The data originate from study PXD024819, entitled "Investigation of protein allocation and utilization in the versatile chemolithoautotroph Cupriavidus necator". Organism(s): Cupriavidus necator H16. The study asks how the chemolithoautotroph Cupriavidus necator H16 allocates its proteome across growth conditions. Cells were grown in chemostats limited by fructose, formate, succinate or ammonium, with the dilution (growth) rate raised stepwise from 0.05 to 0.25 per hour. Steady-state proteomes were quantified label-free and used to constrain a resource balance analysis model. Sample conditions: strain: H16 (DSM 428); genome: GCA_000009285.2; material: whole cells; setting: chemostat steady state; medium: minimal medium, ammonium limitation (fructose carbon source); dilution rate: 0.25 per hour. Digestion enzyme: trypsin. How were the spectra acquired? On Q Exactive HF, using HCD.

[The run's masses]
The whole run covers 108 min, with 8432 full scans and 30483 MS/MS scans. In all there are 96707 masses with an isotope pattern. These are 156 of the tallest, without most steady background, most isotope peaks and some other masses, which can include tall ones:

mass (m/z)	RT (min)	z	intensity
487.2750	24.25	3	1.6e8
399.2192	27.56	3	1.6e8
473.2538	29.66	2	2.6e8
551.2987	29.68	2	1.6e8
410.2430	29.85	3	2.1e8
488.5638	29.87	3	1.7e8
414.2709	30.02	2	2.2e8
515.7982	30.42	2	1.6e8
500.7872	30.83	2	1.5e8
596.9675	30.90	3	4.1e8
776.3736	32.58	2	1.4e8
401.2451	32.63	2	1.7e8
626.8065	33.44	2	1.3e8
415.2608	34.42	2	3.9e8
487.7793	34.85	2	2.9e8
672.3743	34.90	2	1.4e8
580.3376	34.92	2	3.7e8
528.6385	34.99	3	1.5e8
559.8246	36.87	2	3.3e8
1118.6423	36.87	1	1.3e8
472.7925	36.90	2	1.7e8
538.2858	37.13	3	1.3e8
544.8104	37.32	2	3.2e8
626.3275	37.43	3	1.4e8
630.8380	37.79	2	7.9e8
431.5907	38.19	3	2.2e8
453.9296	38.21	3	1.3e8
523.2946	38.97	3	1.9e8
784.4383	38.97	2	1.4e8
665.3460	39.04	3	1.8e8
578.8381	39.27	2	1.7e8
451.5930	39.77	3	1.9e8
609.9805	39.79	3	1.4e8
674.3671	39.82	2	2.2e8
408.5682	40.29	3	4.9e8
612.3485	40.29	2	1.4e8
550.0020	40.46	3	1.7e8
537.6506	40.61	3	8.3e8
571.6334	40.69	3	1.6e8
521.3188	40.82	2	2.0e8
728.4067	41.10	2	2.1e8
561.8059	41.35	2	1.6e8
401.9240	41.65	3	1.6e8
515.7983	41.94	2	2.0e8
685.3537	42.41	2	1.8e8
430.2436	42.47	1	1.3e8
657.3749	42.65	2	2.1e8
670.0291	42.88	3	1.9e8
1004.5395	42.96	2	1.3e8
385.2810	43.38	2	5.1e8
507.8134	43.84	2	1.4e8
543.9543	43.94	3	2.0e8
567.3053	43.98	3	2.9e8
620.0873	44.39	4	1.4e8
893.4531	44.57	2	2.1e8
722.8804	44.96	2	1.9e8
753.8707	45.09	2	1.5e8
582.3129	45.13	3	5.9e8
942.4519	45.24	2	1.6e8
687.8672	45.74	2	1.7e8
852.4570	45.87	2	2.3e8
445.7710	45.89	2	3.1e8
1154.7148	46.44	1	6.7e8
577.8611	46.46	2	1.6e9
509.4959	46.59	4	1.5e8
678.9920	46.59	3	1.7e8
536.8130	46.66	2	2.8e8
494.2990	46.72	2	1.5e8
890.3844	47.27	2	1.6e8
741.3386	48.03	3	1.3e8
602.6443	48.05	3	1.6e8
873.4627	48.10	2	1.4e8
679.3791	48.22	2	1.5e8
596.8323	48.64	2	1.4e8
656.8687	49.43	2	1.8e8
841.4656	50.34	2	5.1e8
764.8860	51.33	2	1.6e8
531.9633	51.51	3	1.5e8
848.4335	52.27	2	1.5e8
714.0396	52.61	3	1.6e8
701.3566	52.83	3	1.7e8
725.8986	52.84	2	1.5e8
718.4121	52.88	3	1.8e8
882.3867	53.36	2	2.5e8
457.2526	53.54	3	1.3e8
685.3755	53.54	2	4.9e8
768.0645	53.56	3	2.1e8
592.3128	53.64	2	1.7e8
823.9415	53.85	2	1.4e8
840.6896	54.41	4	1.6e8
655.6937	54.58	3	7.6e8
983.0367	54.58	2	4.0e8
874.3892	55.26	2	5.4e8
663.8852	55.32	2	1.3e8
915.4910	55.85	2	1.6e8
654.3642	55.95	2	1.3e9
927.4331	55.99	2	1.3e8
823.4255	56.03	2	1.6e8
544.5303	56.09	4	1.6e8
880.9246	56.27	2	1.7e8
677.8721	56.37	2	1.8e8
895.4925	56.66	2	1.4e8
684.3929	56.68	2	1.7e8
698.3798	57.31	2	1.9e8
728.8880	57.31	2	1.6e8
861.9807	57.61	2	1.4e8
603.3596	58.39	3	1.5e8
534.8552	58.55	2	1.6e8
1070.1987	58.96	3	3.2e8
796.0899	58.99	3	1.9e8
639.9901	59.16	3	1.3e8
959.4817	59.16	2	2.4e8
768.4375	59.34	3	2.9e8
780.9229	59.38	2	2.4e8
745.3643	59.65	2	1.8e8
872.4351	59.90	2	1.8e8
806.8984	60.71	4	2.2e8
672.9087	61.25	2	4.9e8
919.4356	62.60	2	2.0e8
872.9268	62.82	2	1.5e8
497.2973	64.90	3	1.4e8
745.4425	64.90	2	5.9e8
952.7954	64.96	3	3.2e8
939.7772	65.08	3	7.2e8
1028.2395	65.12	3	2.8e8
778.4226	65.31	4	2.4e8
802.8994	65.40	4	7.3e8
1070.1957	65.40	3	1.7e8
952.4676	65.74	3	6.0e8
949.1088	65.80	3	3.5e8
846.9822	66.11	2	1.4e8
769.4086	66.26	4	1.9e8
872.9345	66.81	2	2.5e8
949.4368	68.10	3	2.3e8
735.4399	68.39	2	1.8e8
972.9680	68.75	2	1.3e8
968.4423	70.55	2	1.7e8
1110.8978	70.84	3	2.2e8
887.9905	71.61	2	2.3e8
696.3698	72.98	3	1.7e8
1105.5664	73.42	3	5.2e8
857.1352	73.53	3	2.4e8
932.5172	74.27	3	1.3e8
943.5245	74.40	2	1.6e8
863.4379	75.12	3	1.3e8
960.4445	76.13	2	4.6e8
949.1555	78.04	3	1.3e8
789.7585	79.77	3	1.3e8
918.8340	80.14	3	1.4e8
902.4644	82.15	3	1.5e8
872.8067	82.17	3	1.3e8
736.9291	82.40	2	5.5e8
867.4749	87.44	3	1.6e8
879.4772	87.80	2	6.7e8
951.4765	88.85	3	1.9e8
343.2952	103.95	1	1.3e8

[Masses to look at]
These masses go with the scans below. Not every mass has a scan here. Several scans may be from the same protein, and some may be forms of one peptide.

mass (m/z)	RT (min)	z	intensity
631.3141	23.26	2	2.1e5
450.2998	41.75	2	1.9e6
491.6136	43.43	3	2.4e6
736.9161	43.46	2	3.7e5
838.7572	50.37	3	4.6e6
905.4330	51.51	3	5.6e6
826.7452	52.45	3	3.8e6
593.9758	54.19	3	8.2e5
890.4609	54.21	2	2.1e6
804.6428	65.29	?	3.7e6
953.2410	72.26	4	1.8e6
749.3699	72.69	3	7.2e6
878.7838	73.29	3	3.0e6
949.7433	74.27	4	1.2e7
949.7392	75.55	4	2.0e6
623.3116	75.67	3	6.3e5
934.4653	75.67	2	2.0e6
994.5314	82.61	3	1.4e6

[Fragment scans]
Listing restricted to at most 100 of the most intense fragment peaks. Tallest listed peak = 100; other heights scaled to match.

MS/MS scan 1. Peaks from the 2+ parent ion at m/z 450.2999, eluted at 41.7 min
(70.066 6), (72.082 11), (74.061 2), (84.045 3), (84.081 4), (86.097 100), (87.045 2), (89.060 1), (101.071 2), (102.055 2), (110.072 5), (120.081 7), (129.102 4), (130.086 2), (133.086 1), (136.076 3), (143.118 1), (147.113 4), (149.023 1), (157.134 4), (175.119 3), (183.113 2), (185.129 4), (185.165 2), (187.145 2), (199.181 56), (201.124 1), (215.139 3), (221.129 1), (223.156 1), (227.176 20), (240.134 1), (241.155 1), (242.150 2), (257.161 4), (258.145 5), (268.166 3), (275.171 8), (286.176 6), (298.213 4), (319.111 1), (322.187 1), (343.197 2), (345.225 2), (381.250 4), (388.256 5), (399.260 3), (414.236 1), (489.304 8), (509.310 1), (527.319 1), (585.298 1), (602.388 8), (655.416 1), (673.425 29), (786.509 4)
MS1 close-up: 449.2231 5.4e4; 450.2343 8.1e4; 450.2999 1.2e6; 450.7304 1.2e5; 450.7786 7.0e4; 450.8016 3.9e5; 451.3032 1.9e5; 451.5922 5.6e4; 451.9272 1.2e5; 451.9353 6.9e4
Peptide candidates:
#1 LLALTLQK (confident, 99%)
Identified fragments: 86.097 immonium L/I; 199.181 a2; 673.425 y6; 227.176 b2; 489.304 y4; 275.171 y2; 602.388 y5; 286.176 int(ALT); 388.256 y3; 258.145 y2-NH3; 129.102 y1-H2O; 298.213 b3; 147.113 y1; 185.129 int(LA); 84.081 immonium K-NH3; 786.509 y7; 257.161 y2-H2O; 157.134 int(LA-CO); 399.260 int(LALT); 215.139 int(LT); 84.045 immonium Q-NH3; 268.166 int(ALT-H2O); 242.150 int(LQ); 130.086 y1-NH3; 343.197 int(TLQ); 101.071 immonium Q; 187.145 int(LT-CO); 74.061 immonium T; 655.416 y6-H2O

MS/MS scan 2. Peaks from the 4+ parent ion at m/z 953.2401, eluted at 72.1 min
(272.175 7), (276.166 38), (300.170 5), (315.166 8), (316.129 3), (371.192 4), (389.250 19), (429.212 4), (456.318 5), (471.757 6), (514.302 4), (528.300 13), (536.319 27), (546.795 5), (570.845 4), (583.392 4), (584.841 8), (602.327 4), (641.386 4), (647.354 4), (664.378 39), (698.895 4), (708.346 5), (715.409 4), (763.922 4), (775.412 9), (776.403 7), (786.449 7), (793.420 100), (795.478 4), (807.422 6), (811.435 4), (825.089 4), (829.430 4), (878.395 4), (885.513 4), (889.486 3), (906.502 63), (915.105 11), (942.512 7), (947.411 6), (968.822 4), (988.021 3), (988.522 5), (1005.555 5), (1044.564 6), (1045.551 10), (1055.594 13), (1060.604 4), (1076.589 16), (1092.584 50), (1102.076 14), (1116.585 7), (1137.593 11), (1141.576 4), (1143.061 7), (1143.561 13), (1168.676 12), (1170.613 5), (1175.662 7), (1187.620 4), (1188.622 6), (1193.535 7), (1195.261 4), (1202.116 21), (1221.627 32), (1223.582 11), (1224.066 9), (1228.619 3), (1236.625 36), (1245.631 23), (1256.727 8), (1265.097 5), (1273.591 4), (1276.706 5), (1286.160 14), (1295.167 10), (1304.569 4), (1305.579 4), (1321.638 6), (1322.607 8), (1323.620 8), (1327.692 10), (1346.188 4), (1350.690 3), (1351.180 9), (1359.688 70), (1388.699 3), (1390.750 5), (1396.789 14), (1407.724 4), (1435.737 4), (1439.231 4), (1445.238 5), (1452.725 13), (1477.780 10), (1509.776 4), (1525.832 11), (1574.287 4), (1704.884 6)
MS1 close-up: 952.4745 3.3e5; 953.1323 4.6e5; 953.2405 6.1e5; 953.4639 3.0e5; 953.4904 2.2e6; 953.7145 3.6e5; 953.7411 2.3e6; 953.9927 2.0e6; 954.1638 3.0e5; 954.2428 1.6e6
Peptide candidates:
#1 LLLSRPDM[Oxidation]LLLDEPTNHLDAESVEWLEQFLTR (confident, 99%)
Identified fragments: 793.420 y6; 1359.688 b24^2+; 906.502 y7; 1092.584 y8; 664.378 y5; 276.166 y2; 1236.625 b22-H2O^2+; 1221.627 y9; 536.319 y4; 1245.631 b22^2+; 1202.116 b21^2+; 389.250 y3; 1396.789 b12; 1286.160 b23-H2O^2+; 1102.076 b19^2+; 1143.561 y19^2+ 13C; 1055.594 b9; 528.300 b9^2+; 1452.725 b25^2+; 1168.676 b10; 1525.832 b13; 1137.593 b20^2+; 1295.167 b23^2+; 1351.180 b24-NH3^2+; 775.412 y6-H2O; 584.841 b10^2+; 942.512 b8; 272.175 int(WL-CO); 1143.061 y19^2+; 471.757 b8^2+; 1044.564 b18^2+; 1321.638 y22^2+; 988.522 b17^2+ 13C; 300.170 int(WL); 546.795 y8^2+; 1265.097 y21^2+; 795.478 b7; 429.212 int(EWL); 583.392 b5; 647.354 y5-NH3; 968.822 b25^3+; 1407.724 y11; 698.895 b12^2+; 641.386 b11^2+; 1195.261 y30^3+; 371.192 int(LEQ); 316.129 int(EW); 889.486 y7-NH3; 1350.690 b24-H2O^2+; 988.021 b17^2+

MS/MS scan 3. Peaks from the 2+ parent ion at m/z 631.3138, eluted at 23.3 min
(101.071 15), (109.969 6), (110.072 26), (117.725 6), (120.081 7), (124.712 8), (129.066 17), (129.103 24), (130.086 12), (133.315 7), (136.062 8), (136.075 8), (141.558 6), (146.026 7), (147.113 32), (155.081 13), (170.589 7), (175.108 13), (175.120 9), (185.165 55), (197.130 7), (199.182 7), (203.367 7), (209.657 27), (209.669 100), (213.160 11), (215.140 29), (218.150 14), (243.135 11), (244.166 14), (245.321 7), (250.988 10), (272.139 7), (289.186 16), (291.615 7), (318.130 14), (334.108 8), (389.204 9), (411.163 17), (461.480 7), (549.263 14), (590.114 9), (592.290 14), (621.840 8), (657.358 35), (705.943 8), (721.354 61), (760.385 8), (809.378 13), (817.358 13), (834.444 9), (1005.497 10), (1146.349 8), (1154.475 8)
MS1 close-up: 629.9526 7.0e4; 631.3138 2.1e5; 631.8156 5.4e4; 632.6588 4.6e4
Peptide candidates:
#1 AGAGGNIGM[Oxidation]EVAAK (confident, 99%)
Identified fragments: 721.354 y7; 657.358 y7-CH4SO; 147.113 y1; 129.103 y1-H2O; 411.163 b6-NH3; 129.066 b2; 289.186 y3; 101.071 a2; 218.150 y2; 130.086 y1-NH3; 1005.497 y10; 834.444 y8; 334.108 int(GM[Oxidation]E)

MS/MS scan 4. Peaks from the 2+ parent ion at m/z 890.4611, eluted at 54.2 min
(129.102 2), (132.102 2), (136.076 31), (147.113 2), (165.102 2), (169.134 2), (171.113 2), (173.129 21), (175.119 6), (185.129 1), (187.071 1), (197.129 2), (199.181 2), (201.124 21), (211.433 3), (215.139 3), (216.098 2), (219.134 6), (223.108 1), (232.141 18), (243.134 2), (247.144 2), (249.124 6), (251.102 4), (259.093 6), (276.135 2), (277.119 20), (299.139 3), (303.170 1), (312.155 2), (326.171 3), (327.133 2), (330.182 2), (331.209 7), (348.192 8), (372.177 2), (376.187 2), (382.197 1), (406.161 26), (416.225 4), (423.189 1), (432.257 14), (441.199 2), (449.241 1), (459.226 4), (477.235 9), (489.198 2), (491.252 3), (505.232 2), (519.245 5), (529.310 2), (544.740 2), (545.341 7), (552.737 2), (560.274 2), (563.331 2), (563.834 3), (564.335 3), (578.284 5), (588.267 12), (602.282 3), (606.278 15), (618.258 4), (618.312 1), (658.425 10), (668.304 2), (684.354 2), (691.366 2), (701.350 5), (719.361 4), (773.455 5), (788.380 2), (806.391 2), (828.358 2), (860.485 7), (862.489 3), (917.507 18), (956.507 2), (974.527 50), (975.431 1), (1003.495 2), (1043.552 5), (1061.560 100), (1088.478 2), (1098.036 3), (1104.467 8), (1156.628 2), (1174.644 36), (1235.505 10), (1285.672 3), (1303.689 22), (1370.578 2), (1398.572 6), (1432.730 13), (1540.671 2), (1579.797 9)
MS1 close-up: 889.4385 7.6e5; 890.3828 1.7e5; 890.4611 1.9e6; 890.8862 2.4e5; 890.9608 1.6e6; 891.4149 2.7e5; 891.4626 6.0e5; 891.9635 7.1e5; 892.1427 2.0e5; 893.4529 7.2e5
Peptide candidates:
#1 TVFEEISGGSDILTVGR (confident, 99%)
Identified fragments: 1061.560 y11; 974.527 y10; 1174.644 y12; 406.161 int(FEE); 1303.689 y13; 201.124 b2; 173.129 a2; 277.119 int(FE); 232.141 y2; 917.507 y9; 606.278 b5; 432.257 y4; 1432.730 y14; 588.267 b5-H2O; 658.425 y6; 1579.797 y15; 477.235 b4; 348.192 b3; 545.341 y5; 860.485 y8; 331.209 y3; 175.119 y1; 259.093 int(EE); 249.124 int(FE-CO); 701.350 b6-H2O; 1043.552 y11-H2O; 519.245 int(FEEI); 578.284 a5; 773.455 y7; 459.226 b4-H2O; 719.361 b6; 1285.672 y13-H2O; 215.139 int(LT); 505.232 int(VFEE); 788.380 b7-H2O; 372.177 int(EEI); 243.134 int(EI); 330.182 b3-H2O; 197.129 int(LT-H2O); 691.366 a6; 247.144 int(VF); 376.187 int(VFE); 806.391 b7; 1156.628 y12-H2O; 449.241 a4

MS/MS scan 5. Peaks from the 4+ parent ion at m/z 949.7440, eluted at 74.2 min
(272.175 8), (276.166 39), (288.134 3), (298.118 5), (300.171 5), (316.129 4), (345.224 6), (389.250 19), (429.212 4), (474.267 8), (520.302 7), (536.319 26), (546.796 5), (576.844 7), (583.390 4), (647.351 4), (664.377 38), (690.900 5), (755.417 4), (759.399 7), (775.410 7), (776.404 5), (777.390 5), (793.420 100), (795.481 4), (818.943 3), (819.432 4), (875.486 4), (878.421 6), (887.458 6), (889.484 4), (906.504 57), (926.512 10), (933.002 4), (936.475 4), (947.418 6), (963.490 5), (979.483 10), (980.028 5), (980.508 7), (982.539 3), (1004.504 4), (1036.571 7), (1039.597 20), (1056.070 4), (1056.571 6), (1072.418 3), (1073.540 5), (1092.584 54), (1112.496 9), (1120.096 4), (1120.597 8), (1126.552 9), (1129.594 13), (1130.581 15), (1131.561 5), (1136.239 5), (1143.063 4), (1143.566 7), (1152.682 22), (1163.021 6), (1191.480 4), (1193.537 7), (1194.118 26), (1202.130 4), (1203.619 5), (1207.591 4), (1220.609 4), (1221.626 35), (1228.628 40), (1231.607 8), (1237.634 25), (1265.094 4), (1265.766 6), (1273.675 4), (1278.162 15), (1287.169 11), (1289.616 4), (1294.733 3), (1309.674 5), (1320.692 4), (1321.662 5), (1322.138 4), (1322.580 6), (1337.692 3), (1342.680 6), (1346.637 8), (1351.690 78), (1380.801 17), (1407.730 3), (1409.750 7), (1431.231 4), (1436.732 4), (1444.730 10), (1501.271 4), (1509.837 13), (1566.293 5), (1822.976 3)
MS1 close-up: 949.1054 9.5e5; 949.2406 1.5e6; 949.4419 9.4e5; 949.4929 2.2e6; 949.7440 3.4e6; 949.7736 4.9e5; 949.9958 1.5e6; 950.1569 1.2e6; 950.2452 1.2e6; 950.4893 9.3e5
Peptide candidates:
#1 LLLSRPDMLLLDEPTNHLDAESVEWLEQFLTR picked at isotope +2 (confident, 99%)
Identified fragments: 793.420 y6; 1351.690 b24^2+; 906.504 y7; 1092.584 y8; 1228.628 b22-H2O^2+; 276.166 y2; 664.377 y5; 1221.626 y9; 536.319 y4; 1194.118 b21^2+; 1237.634 b22^2+; 1152.682 b10; 1039.597 b9; 389.250 y3; 1380.801 b12; 1278.162 b23-H2O^2+; 1129.594 b20^2+; 1509.837 b13; 1287.169 b23^2+; 1444.730 b25^2+; 926.512 b8; 1120.597 b20-H2O^2+; 272.175 int(WL-CO); 576.844 b10^2+; 520.302 b9^2+; 1143.566 y19^2+ 13C; 1036.571 b18^2+; 775.410 y6-H2O; 1265.766 b11; 1342.680 b24-H2O^2+; 690.900 b12^2+; 1203.619 y9-H2O; 963.490 b25^3+; 300.171 int(WL); 546.796 y8^2+; 980.028 b17^2+; 298.118 int(EW-H2O); 1207.591 y20^2+; 1143.063 y19^2+; 647.351 y5-NH3; 1265.094 y21^2+; 755.417 b13^2+; 1320.692 y10; 316.129 int(EW); 429.212 int(EWL); 583.390 b5; 1501.271 b26^2+; 889.484 y7-NH3; 288.134 int(EW-CO); 1407.730 y11

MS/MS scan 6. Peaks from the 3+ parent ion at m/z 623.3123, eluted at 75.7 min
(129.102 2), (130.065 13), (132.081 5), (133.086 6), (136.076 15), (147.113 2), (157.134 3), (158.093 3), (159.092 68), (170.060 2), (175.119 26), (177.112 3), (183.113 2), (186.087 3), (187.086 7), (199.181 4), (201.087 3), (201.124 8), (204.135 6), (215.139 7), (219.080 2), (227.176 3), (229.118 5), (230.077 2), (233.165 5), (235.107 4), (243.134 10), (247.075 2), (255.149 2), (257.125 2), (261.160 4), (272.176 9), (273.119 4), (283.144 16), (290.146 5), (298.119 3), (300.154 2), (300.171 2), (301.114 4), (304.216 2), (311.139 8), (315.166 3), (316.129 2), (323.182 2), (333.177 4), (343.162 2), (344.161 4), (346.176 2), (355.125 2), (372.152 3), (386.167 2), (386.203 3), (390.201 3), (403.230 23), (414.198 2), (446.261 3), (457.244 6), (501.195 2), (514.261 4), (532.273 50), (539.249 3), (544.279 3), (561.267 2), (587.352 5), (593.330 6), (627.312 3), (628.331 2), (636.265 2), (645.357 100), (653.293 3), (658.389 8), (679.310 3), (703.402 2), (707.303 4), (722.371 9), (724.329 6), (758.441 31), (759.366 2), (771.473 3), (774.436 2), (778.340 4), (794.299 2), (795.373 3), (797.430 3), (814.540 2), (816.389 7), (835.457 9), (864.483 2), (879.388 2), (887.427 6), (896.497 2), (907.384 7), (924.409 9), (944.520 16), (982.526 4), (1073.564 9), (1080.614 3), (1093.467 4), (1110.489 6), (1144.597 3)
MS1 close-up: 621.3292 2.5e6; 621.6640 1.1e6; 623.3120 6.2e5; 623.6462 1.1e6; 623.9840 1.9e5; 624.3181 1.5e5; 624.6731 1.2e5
Peptide candidates:
#1 YFLDNAAEWILELDR (confident, 99%)
Identified fragments: 645.357 y5; 159.092 immonium W; 532.273 y4; 758.441 y6; 175.119 y1; 403.230 y3; 944.520 y7; 283.144 a2; 136.076 immonium Y; 243.134 int(LE); 924.409 b8; 1073.564 y8; 272.176 int(WI-CO); 311.139 b2; 201.124 int(LD-CO); 907.384 b8-NH3; 215.139 int(LE-CO); 724.329 b6; 1110.489 b9; 229.118 int(LD); 290.146 y2; 233.165 int(FL-CO); 514.261 y4-H2O; 707.303 b6-NH3; 199.181 int(IL-CO); 273.119 y2-NH3; 261.160 int(FL); 301.114 int(DNA); 778.340 b7-NH3; 1093.467 b9-NH3; 386.203 y3-NH3; 653.293 b5; 795.373 b7; 201.087 int(AE); 1144.597 y9; 298.119 int(EW-H2O); 158.093 y1-NH3; 539.249 b4; 186.087 int(NA); 372.152 int(DNAA); 227.176 int(IL); 628.331 y5-NH3; 636.265 b5-NH3; 323.182 y5^2+; 414.198 int(LDNA); 343.162 int(LDN); 257.125 int(NAA); 316.129 int(EW); 230.077 int(DN); 300.171 int(WI); 386.167 int(NAAE)

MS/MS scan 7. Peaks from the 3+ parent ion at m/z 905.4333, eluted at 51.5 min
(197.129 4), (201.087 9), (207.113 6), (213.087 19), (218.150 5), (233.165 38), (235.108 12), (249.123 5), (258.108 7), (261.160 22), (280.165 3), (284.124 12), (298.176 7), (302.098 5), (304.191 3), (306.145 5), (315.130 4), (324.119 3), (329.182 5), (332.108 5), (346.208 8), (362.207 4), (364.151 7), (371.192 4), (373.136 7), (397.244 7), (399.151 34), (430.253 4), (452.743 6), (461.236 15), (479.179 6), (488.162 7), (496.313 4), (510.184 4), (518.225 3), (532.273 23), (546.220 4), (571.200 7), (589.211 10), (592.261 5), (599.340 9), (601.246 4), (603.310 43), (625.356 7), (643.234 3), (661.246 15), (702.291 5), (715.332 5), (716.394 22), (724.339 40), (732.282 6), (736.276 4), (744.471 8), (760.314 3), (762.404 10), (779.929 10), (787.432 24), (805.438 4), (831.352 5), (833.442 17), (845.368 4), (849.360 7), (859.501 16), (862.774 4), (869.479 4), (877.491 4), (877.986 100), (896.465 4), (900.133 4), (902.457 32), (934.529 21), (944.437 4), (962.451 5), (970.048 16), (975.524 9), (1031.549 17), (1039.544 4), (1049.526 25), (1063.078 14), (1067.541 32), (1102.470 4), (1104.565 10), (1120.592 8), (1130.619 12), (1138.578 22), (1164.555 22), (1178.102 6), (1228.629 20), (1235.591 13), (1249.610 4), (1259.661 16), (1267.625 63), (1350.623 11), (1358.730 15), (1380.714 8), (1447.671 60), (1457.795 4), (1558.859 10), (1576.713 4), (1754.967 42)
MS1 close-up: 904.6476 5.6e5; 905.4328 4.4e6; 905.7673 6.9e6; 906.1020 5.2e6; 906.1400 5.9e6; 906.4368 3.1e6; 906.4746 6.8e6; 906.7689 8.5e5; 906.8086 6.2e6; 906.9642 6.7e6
Peptide candidates:
#1 KLDEIYAAYAEPDADFDALAADQAK (confident, 99%)
Identified fragments: 1267.625 b11; 1447.671 y14; 603.310 y6; 724.339 y14^2+; 399.151 int(PDAD); 902.457 y9; 1067.541 b9; 1049.526 y10; 787.432 y8; 532.273 y5; 716.394 y7; 1164.555 y11; 1138.578 b10; 213.087 int(PD); 833.442 b7; 661.246 int(PDADFD); 461.236 y4; 1235.591 y12; 235.108 int(YA); 284.124 int(PDA); 1350.623 y13; 762.404 b6; 201.087 int(AE); 599.340 b5; 346.208 y3; 258.108 int(AAD); 364.151 int(YAE); 452.743 b8^2+; 207.113 int(YA-CO); 302.098 int(DAD); 306.145 int(YAA); 218.150 y2; 329.182 y3-NH3; 715.332 y14-H2O^2+; 1576.713 y15; 315.130 int(ADQ); 546.220 int(PDADF); 371.192 int(DALA); 1249.610 b11-H2O; 1039.544 a9
Probable second peptide in the scan: IFTDDGEAIPVTVVEVGDNRVTQIK (3+, m/z 905.81): 261.160 b2; 362.207 b3; 592.261 b5; 744.471 y6; 849.360 b8; 962.451 b9

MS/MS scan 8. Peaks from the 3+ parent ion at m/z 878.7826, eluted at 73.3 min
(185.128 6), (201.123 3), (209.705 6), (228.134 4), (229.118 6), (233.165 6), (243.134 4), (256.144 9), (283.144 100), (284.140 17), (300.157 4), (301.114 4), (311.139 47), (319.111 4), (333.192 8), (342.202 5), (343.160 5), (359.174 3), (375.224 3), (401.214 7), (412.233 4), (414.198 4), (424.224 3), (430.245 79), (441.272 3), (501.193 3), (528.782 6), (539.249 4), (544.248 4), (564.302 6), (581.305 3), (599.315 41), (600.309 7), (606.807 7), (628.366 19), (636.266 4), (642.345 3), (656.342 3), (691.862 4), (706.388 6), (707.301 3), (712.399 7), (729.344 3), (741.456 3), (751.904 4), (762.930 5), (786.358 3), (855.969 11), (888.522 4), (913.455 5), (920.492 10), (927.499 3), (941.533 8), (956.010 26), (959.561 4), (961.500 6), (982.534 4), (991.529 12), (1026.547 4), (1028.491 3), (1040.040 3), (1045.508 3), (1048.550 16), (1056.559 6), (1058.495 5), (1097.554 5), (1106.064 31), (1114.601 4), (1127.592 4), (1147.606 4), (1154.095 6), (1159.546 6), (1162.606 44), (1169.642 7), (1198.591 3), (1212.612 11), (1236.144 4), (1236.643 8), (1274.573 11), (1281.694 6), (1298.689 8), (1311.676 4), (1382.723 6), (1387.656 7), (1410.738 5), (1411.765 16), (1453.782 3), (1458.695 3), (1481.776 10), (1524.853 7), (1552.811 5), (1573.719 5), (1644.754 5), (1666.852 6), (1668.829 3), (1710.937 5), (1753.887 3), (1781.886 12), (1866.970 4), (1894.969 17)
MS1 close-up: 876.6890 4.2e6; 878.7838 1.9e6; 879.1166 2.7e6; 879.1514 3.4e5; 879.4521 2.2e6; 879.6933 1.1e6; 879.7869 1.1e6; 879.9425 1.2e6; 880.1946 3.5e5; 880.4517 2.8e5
Compared with scan 6, this peptide measures about 766.41 Da heavier. Shared peaks include that scan's b2 and b4. Moved by the same mass: that scan's y1 to 941.533 (y8 here), y2 to 1056.559 (y9 here), y3 to 1169.642 (y10 here), y4 to 1298.689 (y11 here), y5 to 1411.765 (y12 here).
Peptide candidates:
#1 YFLDNAAEWILELDRGQGIPWK (confident, 99%)
Identified fragments: 283.144 a2; 430.245 y3; 311.139 b2; 1162.606 y20^2+; 1106.064 y19^2+; 956.010 y16^2+; 284.140 int(PW); 1411.765 y12; 1048.550 y18^2+; 991.529 y17^2+; 855.969 y14^2+; 920.492 y15^2+; 256.144 int(PW-CO); 333.192 y2; 941.533 y8; 1298.689 y11; 1236.643 y21^2+ 13C; 1524.853 y13; 1169.642 y10; 1056.559 y9; 528.782 y9^2+; 706.388 y12^2+; 229.118 int(LD); 1154.095 y20-NH3^2+; 1097.554 y19-NH3^2+; 762.930 y13^2+; 1710.937 y14; 343.160 int(LDN); 414.198 int(LDNA); 243.134 int(LE); 412.233 y3-H2O; 301.114 int(DNA); 1236.144 y21^2+; 636.266 b5-NH3; 539.249 b4; 201.123 int(LD-CO); 424.224 b3; 1040.040 y18-NH3^2+; 707.301 b6-NH3

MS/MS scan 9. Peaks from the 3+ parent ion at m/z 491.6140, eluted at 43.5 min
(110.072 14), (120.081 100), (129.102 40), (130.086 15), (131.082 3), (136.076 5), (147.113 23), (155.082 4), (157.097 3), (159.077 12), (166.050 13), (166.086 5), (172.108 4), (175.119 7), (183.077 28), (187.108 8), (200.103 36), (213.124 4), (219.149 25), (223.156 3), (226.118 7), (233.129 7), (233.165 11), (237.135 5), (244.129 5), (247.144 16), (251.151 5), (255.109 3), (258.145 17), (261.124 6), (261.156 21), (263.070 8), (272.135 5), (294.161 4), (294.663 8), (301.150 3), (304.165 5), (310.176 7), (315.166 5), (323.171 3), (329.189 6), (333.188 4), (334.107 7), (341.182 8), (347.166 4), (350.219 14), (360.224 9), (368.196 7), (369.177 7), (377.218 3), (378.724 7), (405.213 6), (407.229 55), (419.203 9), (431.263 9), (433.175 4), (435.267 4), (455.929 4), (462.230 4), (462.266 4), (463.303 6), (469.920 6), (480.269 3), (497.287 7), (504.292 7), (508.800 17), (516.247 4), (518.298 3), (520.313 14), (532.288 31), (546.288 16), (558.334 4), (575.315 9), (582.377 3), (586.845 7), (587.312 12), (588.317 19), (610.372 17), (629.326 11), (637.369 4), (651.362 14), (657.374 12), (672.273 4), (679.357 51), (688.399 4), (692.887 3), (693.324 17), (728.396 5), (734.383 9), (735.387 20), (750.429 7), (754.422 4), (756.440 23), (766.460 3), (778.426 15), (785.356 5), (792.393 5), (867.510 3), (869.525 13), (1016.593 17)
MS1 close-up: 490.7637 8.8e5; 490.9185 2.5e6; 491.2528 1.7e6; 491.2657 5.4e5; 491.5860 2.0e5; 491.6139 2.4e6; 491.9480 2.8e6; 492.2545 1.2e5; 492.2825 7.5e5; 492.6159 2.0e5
Peptide candidates:
#1 AQTGVFIVHIPYK (confident, 99%)
Identified fragments: 120.081 immonium F; 407.229 y3; 129.102 y1-H2O; 200.103 b2; 183.077 b2-NH3; 756.440 y6; 147.113 y1; 508.800 y8^2+; 1016.593 y8; 258.145 int(TGV); 130.086 y1-NH3; 110.072 immonium H; 350.219 int(IVH); 520.313 y4; 869.525 y7; 657.374 y5; 497.287 int(FIVH); 310.176 y2; 586.845 y10^2+; 378.724 y6^2+; 329.189 y5^2+; 463.303 int(IVHI); 405.213 int(TGVF); 304.165 int(GVF); 136.076 immonium Y; 435.267 y7^2+; 558.334 y9^2+; 637.369 y11^2+; 172.108 a2; 692.887 y12-NH3^2+; 301.150 b3
Probable second peptide in the scan: DRFLFVM[Oxidation]DAVNK (3+, m/z 490.92): 261.156 y2; 272.135 b2; 360.224 y3; 419.203 b3; 431.263 y4; 532.288 b4; 546.288 y5; 679.357 b5; 693.324 y6; 778.426 b6; 792.393 y7

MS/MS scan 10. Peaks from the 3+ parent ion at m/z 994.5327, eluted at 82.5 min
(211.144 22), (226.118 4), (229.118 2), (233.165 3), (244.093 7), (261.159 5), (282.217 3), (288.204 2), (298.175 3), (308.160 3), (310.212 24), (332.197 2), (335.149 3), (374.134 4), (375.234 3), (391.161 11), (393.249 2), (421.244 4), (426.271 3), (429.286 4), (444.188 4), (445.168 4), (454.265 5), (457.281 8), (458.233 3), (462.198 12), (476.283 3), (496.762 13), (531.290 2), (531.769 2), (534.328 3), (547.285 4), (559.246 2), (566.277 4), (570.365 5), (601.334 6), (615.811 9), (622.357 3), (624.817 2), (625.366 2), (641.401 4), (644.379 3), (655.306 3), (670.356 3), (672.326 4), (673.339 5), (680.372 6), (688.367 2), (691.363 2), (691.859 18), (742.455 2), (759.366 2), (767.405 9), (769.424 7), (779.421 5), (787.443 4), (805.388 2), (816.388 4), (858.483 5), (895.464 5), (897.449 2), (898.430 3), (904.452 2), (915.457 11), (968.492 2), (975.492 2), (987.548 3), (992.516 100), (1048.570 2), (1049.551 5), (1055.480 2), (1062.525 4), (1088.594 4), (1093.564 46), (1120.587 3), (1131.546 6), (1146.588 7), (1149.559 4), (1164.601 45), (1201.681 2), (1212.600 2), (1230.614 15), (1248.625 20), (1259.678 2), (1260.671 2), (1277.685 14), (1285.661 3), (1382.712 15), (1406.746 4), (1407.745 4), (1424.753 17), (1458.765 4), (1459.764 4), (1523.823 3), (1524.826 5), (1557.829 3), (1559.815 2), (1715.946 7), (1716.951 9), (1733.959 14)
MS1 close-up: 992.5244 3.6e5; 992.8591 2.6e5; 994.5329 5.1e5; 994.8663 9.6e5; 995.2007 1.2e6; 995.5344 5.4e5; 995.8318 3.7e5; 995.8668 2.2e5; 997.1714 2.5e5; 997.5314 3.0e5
Peptide candidates:
#1 QDFAPISGVFSVPLVFLATPQSGFTSLR (confident, 99%)
Identified fragments: 992.516 y9; 1093.564 y10; 1164.601 y11; 310.212 int(VPL); 211.144 int(PI); 1248.625 b12; 1424.753 y13; 1230.614 b12-H2O; 1277.685 y12; 1733.959 y16; 496.762 y9^2+; 462.198 b4; 391.161 b3; 915.457 b9; 1716.951 y16-H2O 13C; 767.405 y7; 457.281 int(PLVF); 244.093 b2; 1715.946 y16-H2O; 1146.588 y11-H2O; 1131.546 b11-H2O; 601.334 int(PISGVF); 680.372 y6; 570.365 int(PLVFL); 895.464 y8; 454.265 int(PISGV); 858.483 y16-H2O^2+; 1524.826 y14 13C; 261.159 int(FL); 444.188 b4-H2O; 816.388 b8; 374.134 b3-NH3; 1407.745 y13-H2O 13C; 641.401 int(PLVFLA); 445.168 b4-NH3; 226.118 int(PQ); 547.285 y10^2+; 1458.765 b14; 1459.764 b14 13C; 1062.525 b10; 1406.746 y13-H2O; 1149.559 b11; 1557.829 b15; 1523.823 y14; 375.234 y3; 476.283 y4; 233.165 int(FL-CO); 898.430 b9-NH3; 655.306 b6-NH3; 298.175 int(PIS); 975.492 y9-NH3; 1260.671 y12-H2O 13C; 759.366 b7; 1259.678 y12-H2O; 897.449 b9-H2O; 559.246 b5; 288.204 y2; 332.197 int(FLA)

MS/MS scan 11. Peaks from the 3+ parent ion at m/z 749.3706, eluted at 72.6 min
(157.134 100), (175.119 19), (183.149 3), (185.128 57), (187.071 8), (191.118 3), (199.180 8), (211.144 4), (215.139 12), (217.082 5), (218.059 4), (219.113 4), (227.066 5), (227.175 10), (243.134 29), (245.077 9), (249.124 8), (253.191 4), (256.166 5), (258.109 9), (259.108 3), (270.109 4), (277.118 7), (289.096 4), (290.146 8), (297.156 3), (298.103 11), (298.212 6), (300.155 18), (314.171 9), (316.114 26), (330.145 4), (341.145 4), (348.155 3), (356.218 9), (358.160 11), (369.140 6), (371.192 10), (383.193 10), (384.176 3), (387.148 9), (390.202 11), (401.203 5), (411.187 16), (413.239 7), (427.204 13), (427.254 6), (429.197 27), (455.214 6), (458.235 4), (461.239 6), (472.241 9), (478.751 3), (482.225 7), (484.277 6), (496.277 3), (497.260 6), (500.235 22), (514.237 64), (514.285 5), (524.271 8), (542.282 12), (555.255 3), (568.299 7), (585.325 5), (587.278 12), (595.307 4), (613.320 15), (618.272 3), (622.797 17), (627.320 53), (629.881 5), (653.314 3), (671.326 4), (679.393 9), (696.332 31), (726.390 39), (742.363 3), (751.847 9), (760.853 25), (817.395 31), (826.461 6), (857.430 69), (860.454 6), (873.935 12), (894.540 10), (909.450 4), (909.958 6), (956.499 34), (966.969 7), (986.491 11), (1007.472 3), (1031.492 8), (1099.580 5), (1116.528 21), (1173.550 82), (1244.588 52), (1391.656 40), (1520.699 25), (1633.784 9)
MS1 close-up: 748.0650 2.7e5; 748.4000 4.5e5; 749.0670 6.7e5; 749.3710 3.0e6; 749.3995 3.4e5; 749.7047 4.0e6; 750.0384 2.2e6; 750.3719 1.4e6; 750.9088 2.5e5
Peptide candidates:
#1 ALEDALLEFAGC[Carbamidomethyl]VMVISHDR (confident, 99%)
Identified fragments: 157.134 a2; 1173.550 y10; 857.430 y7; 514.237 y4; 185.128 b2; 627.320 y5; 1244.588 y11; 1391.656 y12; 956.499 y8; 817.395 y14^2+; 696.332 y12^2+; 243.134 int(LE); 429.197 b4; 316.114 int(EDA); 760.853 y13^2+; 1520.699 b14; 500.235 b5; 1116.528 y9; 175.119 y1; 300.155 int(DAL); 622.797 y11^2+; 411.187 b4-H2O; 613.320 b6; 427.204 y3; 873.935 y15^2+; 587.278 y10^2+; 215.139 int(LE-CO); 358.160 int(LED); 298.103 int(EDA-H2O); 390.202 int(LEF); 227.175 int(LL); 314.171 b3; 1633.784 y14; 751.847 y13-H2O^2+; 245.077 int(ED); 356.218 int(LLE); 472.241 a5; 290.146 y2; 249.124 int(EF-CO); 187.071 int(DA); 1031.492 y18^2+; 199.180 int(LL-CO); 413.239 int(DALL); 277.118 int(EF); 966.969 y17^2+; 482.225 b5-H2O; 909.958 y16^2+ 13C; 298.212 int(ALL); 427.254 int(ALLE); 461.239 int(LEFA); 227.066 int(ED-H2O); 217.082 int(ED-CO); 585.325 a6; 401.203 a4; 219.113 int(FA); 218.059 int(GC[Carbamidomethyl]); 330.145 int(EFA-H2O); 909.450 y16^2+; 289.096 int(AGC[Carbamidomethyl]); 595.307 b6-H2O; 348.155 int(EFA); 259.108 int(EF-H2O); 191.118 int(FA-CO); 478.751 y8^2+

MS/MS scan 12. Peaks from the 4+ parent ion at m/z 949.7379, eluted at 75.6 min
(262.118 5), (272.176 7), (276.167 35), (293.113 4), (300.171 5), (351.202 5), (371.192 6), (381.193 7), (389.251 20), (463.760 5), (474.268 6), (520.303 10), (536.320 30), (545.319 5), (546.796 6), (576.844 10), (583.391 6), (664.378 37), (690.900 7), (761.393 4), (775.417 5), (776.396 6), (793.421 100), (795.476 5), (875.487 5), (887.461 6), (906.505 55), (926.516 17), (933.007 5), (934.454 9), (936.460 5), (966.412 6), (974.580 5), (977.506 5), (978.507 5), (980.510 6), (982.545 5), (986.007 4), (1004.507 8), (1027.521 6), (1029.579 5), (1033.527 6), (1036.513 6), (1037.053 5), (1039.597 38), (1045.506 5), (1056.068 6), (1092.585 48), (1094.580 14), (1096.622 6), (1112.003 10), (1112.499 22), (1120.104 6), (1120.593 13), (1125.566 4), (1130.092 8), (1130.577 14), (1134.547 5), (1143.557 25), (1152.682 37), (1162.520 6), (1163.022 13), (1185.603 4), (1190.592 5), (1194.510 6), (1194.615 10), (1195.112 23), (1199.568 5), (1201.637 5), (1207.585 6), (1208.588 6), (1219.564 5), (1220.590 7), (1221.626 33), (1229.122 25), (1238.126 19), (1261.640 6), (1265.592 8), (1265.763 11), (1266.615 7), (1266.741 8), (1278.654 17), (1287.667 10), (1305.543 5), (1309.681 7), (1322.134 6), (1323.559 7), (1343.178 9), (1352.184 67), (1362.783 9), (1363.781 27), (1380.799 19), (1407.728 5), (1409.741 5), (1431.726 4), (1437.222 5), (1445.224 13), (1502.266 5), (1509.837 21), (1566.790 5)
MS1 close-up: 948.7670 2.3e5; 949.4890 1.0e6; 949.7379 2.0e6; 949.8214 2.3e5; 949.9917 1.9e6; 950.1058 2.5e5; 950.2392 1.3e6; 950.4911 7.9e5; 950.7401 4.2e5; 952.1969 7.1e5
Peptide candidates:
#1 LLLSRPDMLLLDEPTN[Deamidated]HLDAESVEWLEQFLTR picked at isotope +1 (probable, 90%)
Identified fragments: 793.421 y6; 1352.184 b24^2+; 906.505 y7; 1092.585 y8; 1039.597 b9; 1152.682 b10; 664.378 y5; 276.167 y2; 1221.626 y9; 536.320 y4; 1363.781 b12-H2O 13C; 1229.122 b22-H2O^2+; 1143.557 y19^2+; 1195.112 b21^2+ 13C; 1509.837 b13; 389.251 y3; 1380.799 b12; 1238.126 b22^2+; 1278.654 b23-H2O^2+; 926.516 b8; 1094.580 b19^2+; 1445.224 b25^2+; 1265.763 b11; 1194.615 b21^2+; 1287.667 b23^2+; 520.303 b9^2+; 576.844 b10^2+; 1343.178 b24-H2O^2+; 1362.783 b12-H2O; 1265.592 y21^2+; 1130.092 b20^2+; 690.900 b12^2+; 272.176 int(WL-CO); 776.396 y6-NH3; 546.796 y8^2+; 1322.134 y22^2+; 980.510 b17^2+; 583.391 b5; 371.192 int(LEQ); 1037.053 b18^2+; 1134.547 y19-H2O^2+; 1407.728 y11; 300.171 int(WL); 775.417 y6-H2O; 1199.568 y20-NH3^2+; 463.760 b8^2+; 795.476 b7; 1185.603 b21-H2O^2+

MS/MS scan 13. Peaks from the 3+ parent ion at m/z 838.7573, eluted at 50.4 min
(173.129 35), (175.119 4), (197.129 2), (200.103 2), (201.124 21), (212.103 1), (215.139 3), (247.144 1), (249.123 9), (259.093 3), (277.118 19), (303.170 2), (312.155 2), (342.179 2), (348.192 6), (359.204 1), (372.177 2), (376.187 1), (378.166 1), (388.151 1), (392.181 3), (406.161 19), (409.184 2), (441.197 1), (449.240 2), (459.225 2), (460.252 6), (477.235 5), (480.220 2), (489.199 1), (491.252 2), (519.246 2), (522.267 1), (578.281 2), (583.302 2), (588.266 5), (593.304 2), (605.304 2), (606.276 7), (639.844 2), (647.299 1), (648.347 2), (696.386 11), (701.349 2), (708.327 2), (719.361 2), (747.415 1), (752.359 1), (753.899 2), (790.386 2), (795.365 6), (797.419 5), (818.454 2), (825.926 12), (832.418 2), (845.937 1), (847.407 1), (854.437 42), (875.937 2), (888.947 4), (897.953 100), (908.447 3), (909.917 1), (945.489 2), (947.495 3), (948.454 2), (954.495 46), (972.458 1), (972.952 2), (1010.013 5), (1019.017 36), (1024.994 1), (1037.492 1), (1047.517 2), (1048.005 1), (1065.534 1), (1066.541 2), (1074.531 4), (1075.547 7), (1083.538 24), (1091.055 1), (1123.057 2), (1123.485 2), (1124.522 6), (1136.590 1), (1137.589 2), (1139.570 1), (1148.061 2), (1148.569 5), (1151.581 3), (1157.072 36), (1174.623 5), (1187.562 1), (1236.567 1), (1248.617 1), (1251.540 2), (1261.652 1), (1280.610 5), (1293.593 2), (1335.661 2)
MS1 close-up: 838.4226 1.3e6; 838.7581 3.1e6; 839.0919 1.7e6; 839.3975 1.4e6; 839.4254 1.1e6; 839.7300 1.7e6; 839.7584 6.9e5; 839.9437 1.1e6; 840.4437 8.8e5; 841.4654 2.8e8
Peptide candidates:
#1 TVFEEISGGSDILTVGRYETPSR picked at isotope +1 (confident, 99%)
Identified fragments: 897.953 y17^2+; 954.495 y18^2+; 854.437 y16^2+; 1157.072 y21^2+; 1019.017 y19^2+; 173.129 a2; 1083.538 y20^2+; 201.124 b2; 277.118 int(FE); 406.161 int(FEE); 825.926 y15^2+; 696.386 y12^2+; 249.123 int(FE-CO); 606.276 b5; 460.252 y4; 348.192 b3; 477.235 b4; 797.419 y14^2+; 1148.569 y10-NH3; 588.266 b5-H2O; 1010.013 y19-H2O^2+; 175.119 y1; 1074.531 y20-H2O^2+; 888.947 y17-H2O^2+; 259.093 int(EE); 215.139 int(LT); 519.246 int(FEEI); 639.844 y11^2+; 948.454 y8-NH3; 753.899 y13^2+; 701.349 b6-H2O; 459.225 b4-H2O; 583.302 y10^2+; 1047.517 y9-NH3; 578.281 a5; 719.361 b6; 1148.061 y21-H2O^2+; 832.418 parent-H2O^3+; 449.240 a4; 372.177 int(EEI); 945.489 y18-H2O^2+; 197.129 int(LT-H2O); 342.179 y3-NH3; 359.204 y3; 1261.652 y11-NH3; 752.359 y6; 388.151 int(FEE-H2O); 376.187 int(VFE); 247.144 int(VF)

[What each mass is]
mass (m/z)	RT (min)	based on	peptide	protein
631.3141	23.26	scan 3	AGAGGNIGM[Oxidation]EVAAK	Probable extra-cytoplasmic solute receptor (Q0K186)
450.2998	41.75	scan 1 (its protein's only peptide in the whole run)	LLALTLQK	DUF2813 domain-containing protein (A0AAF1D4K1) (rests on one peptide)
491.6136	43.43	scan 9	AQTGVFIVHIPYK	Probable extra-cytoplasmic solute receptor (Q0K186)
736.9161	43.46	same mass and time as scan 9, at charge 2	AQTGVFIVHIPYK	Probable extra-cytoplasmic solute receptor (Q0K186)
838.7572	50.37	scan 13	TVFEEISGGSDILTVGRYETPSR picked at isotope +1	ettA
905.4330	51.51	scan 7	KLDEIYAAYAEPDADFDALAADQAK	ettA
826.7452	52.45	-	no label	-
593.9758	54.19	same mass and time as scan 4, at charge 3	TVFEEISGGSDILTVGR	ettA
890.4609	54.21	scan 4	TVFEEISGGSDILTVGR	ettA
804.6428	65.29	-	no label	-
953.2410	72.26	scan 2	LLLSRPDM[Oxidation]LLLDEPTNHLDAESVEWLEQFLTR	ettA
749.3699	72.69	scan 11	ALEDALLEFAGC[Carbamidomethyl]VMVISHDR	ettA
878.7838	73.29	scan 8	YFLDNAAEWILELDRGQGIPWK	ettA
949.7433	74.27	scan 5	LLLSRPDMLLLDEPTNHLDAESVEWLEQFLTR picked at isotope +2	ettA
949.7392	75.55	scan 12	LLLSRPDMLLLDEPTN[Deamidated]HLDAESVEWLEQFLTR picked at isotope +1	ettA
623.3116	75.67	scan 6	YFLDNAAEWILELDR	ettA
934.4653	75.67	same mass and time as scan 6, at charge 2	YFLDNAAEWILELDR	ettA
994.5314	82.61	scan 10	QDFAPISGVFSVPLVFLATPQSGFTSLR	Probable extra-cytoplasmic solute receptor (Q0K186)

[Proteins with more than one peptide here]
- Scans 2, 4, 5, 6, 7, 8, 11, 12 and 13: 7 peptides of Energy-dependent translational throttle protein EttA (ettA, Q0K6E2). These scans cover residues 103-127, 176-207, 220-241, 403-425 and 482-501 of its 555 residues.
- Scans 3, 9 and 10: 3 peptides of Probable extra-cytoplasmic solute receptor (H16_B1450, Q0K186). These scans cover residues 65-78, 109-136 and 169-181 of its 319 residues.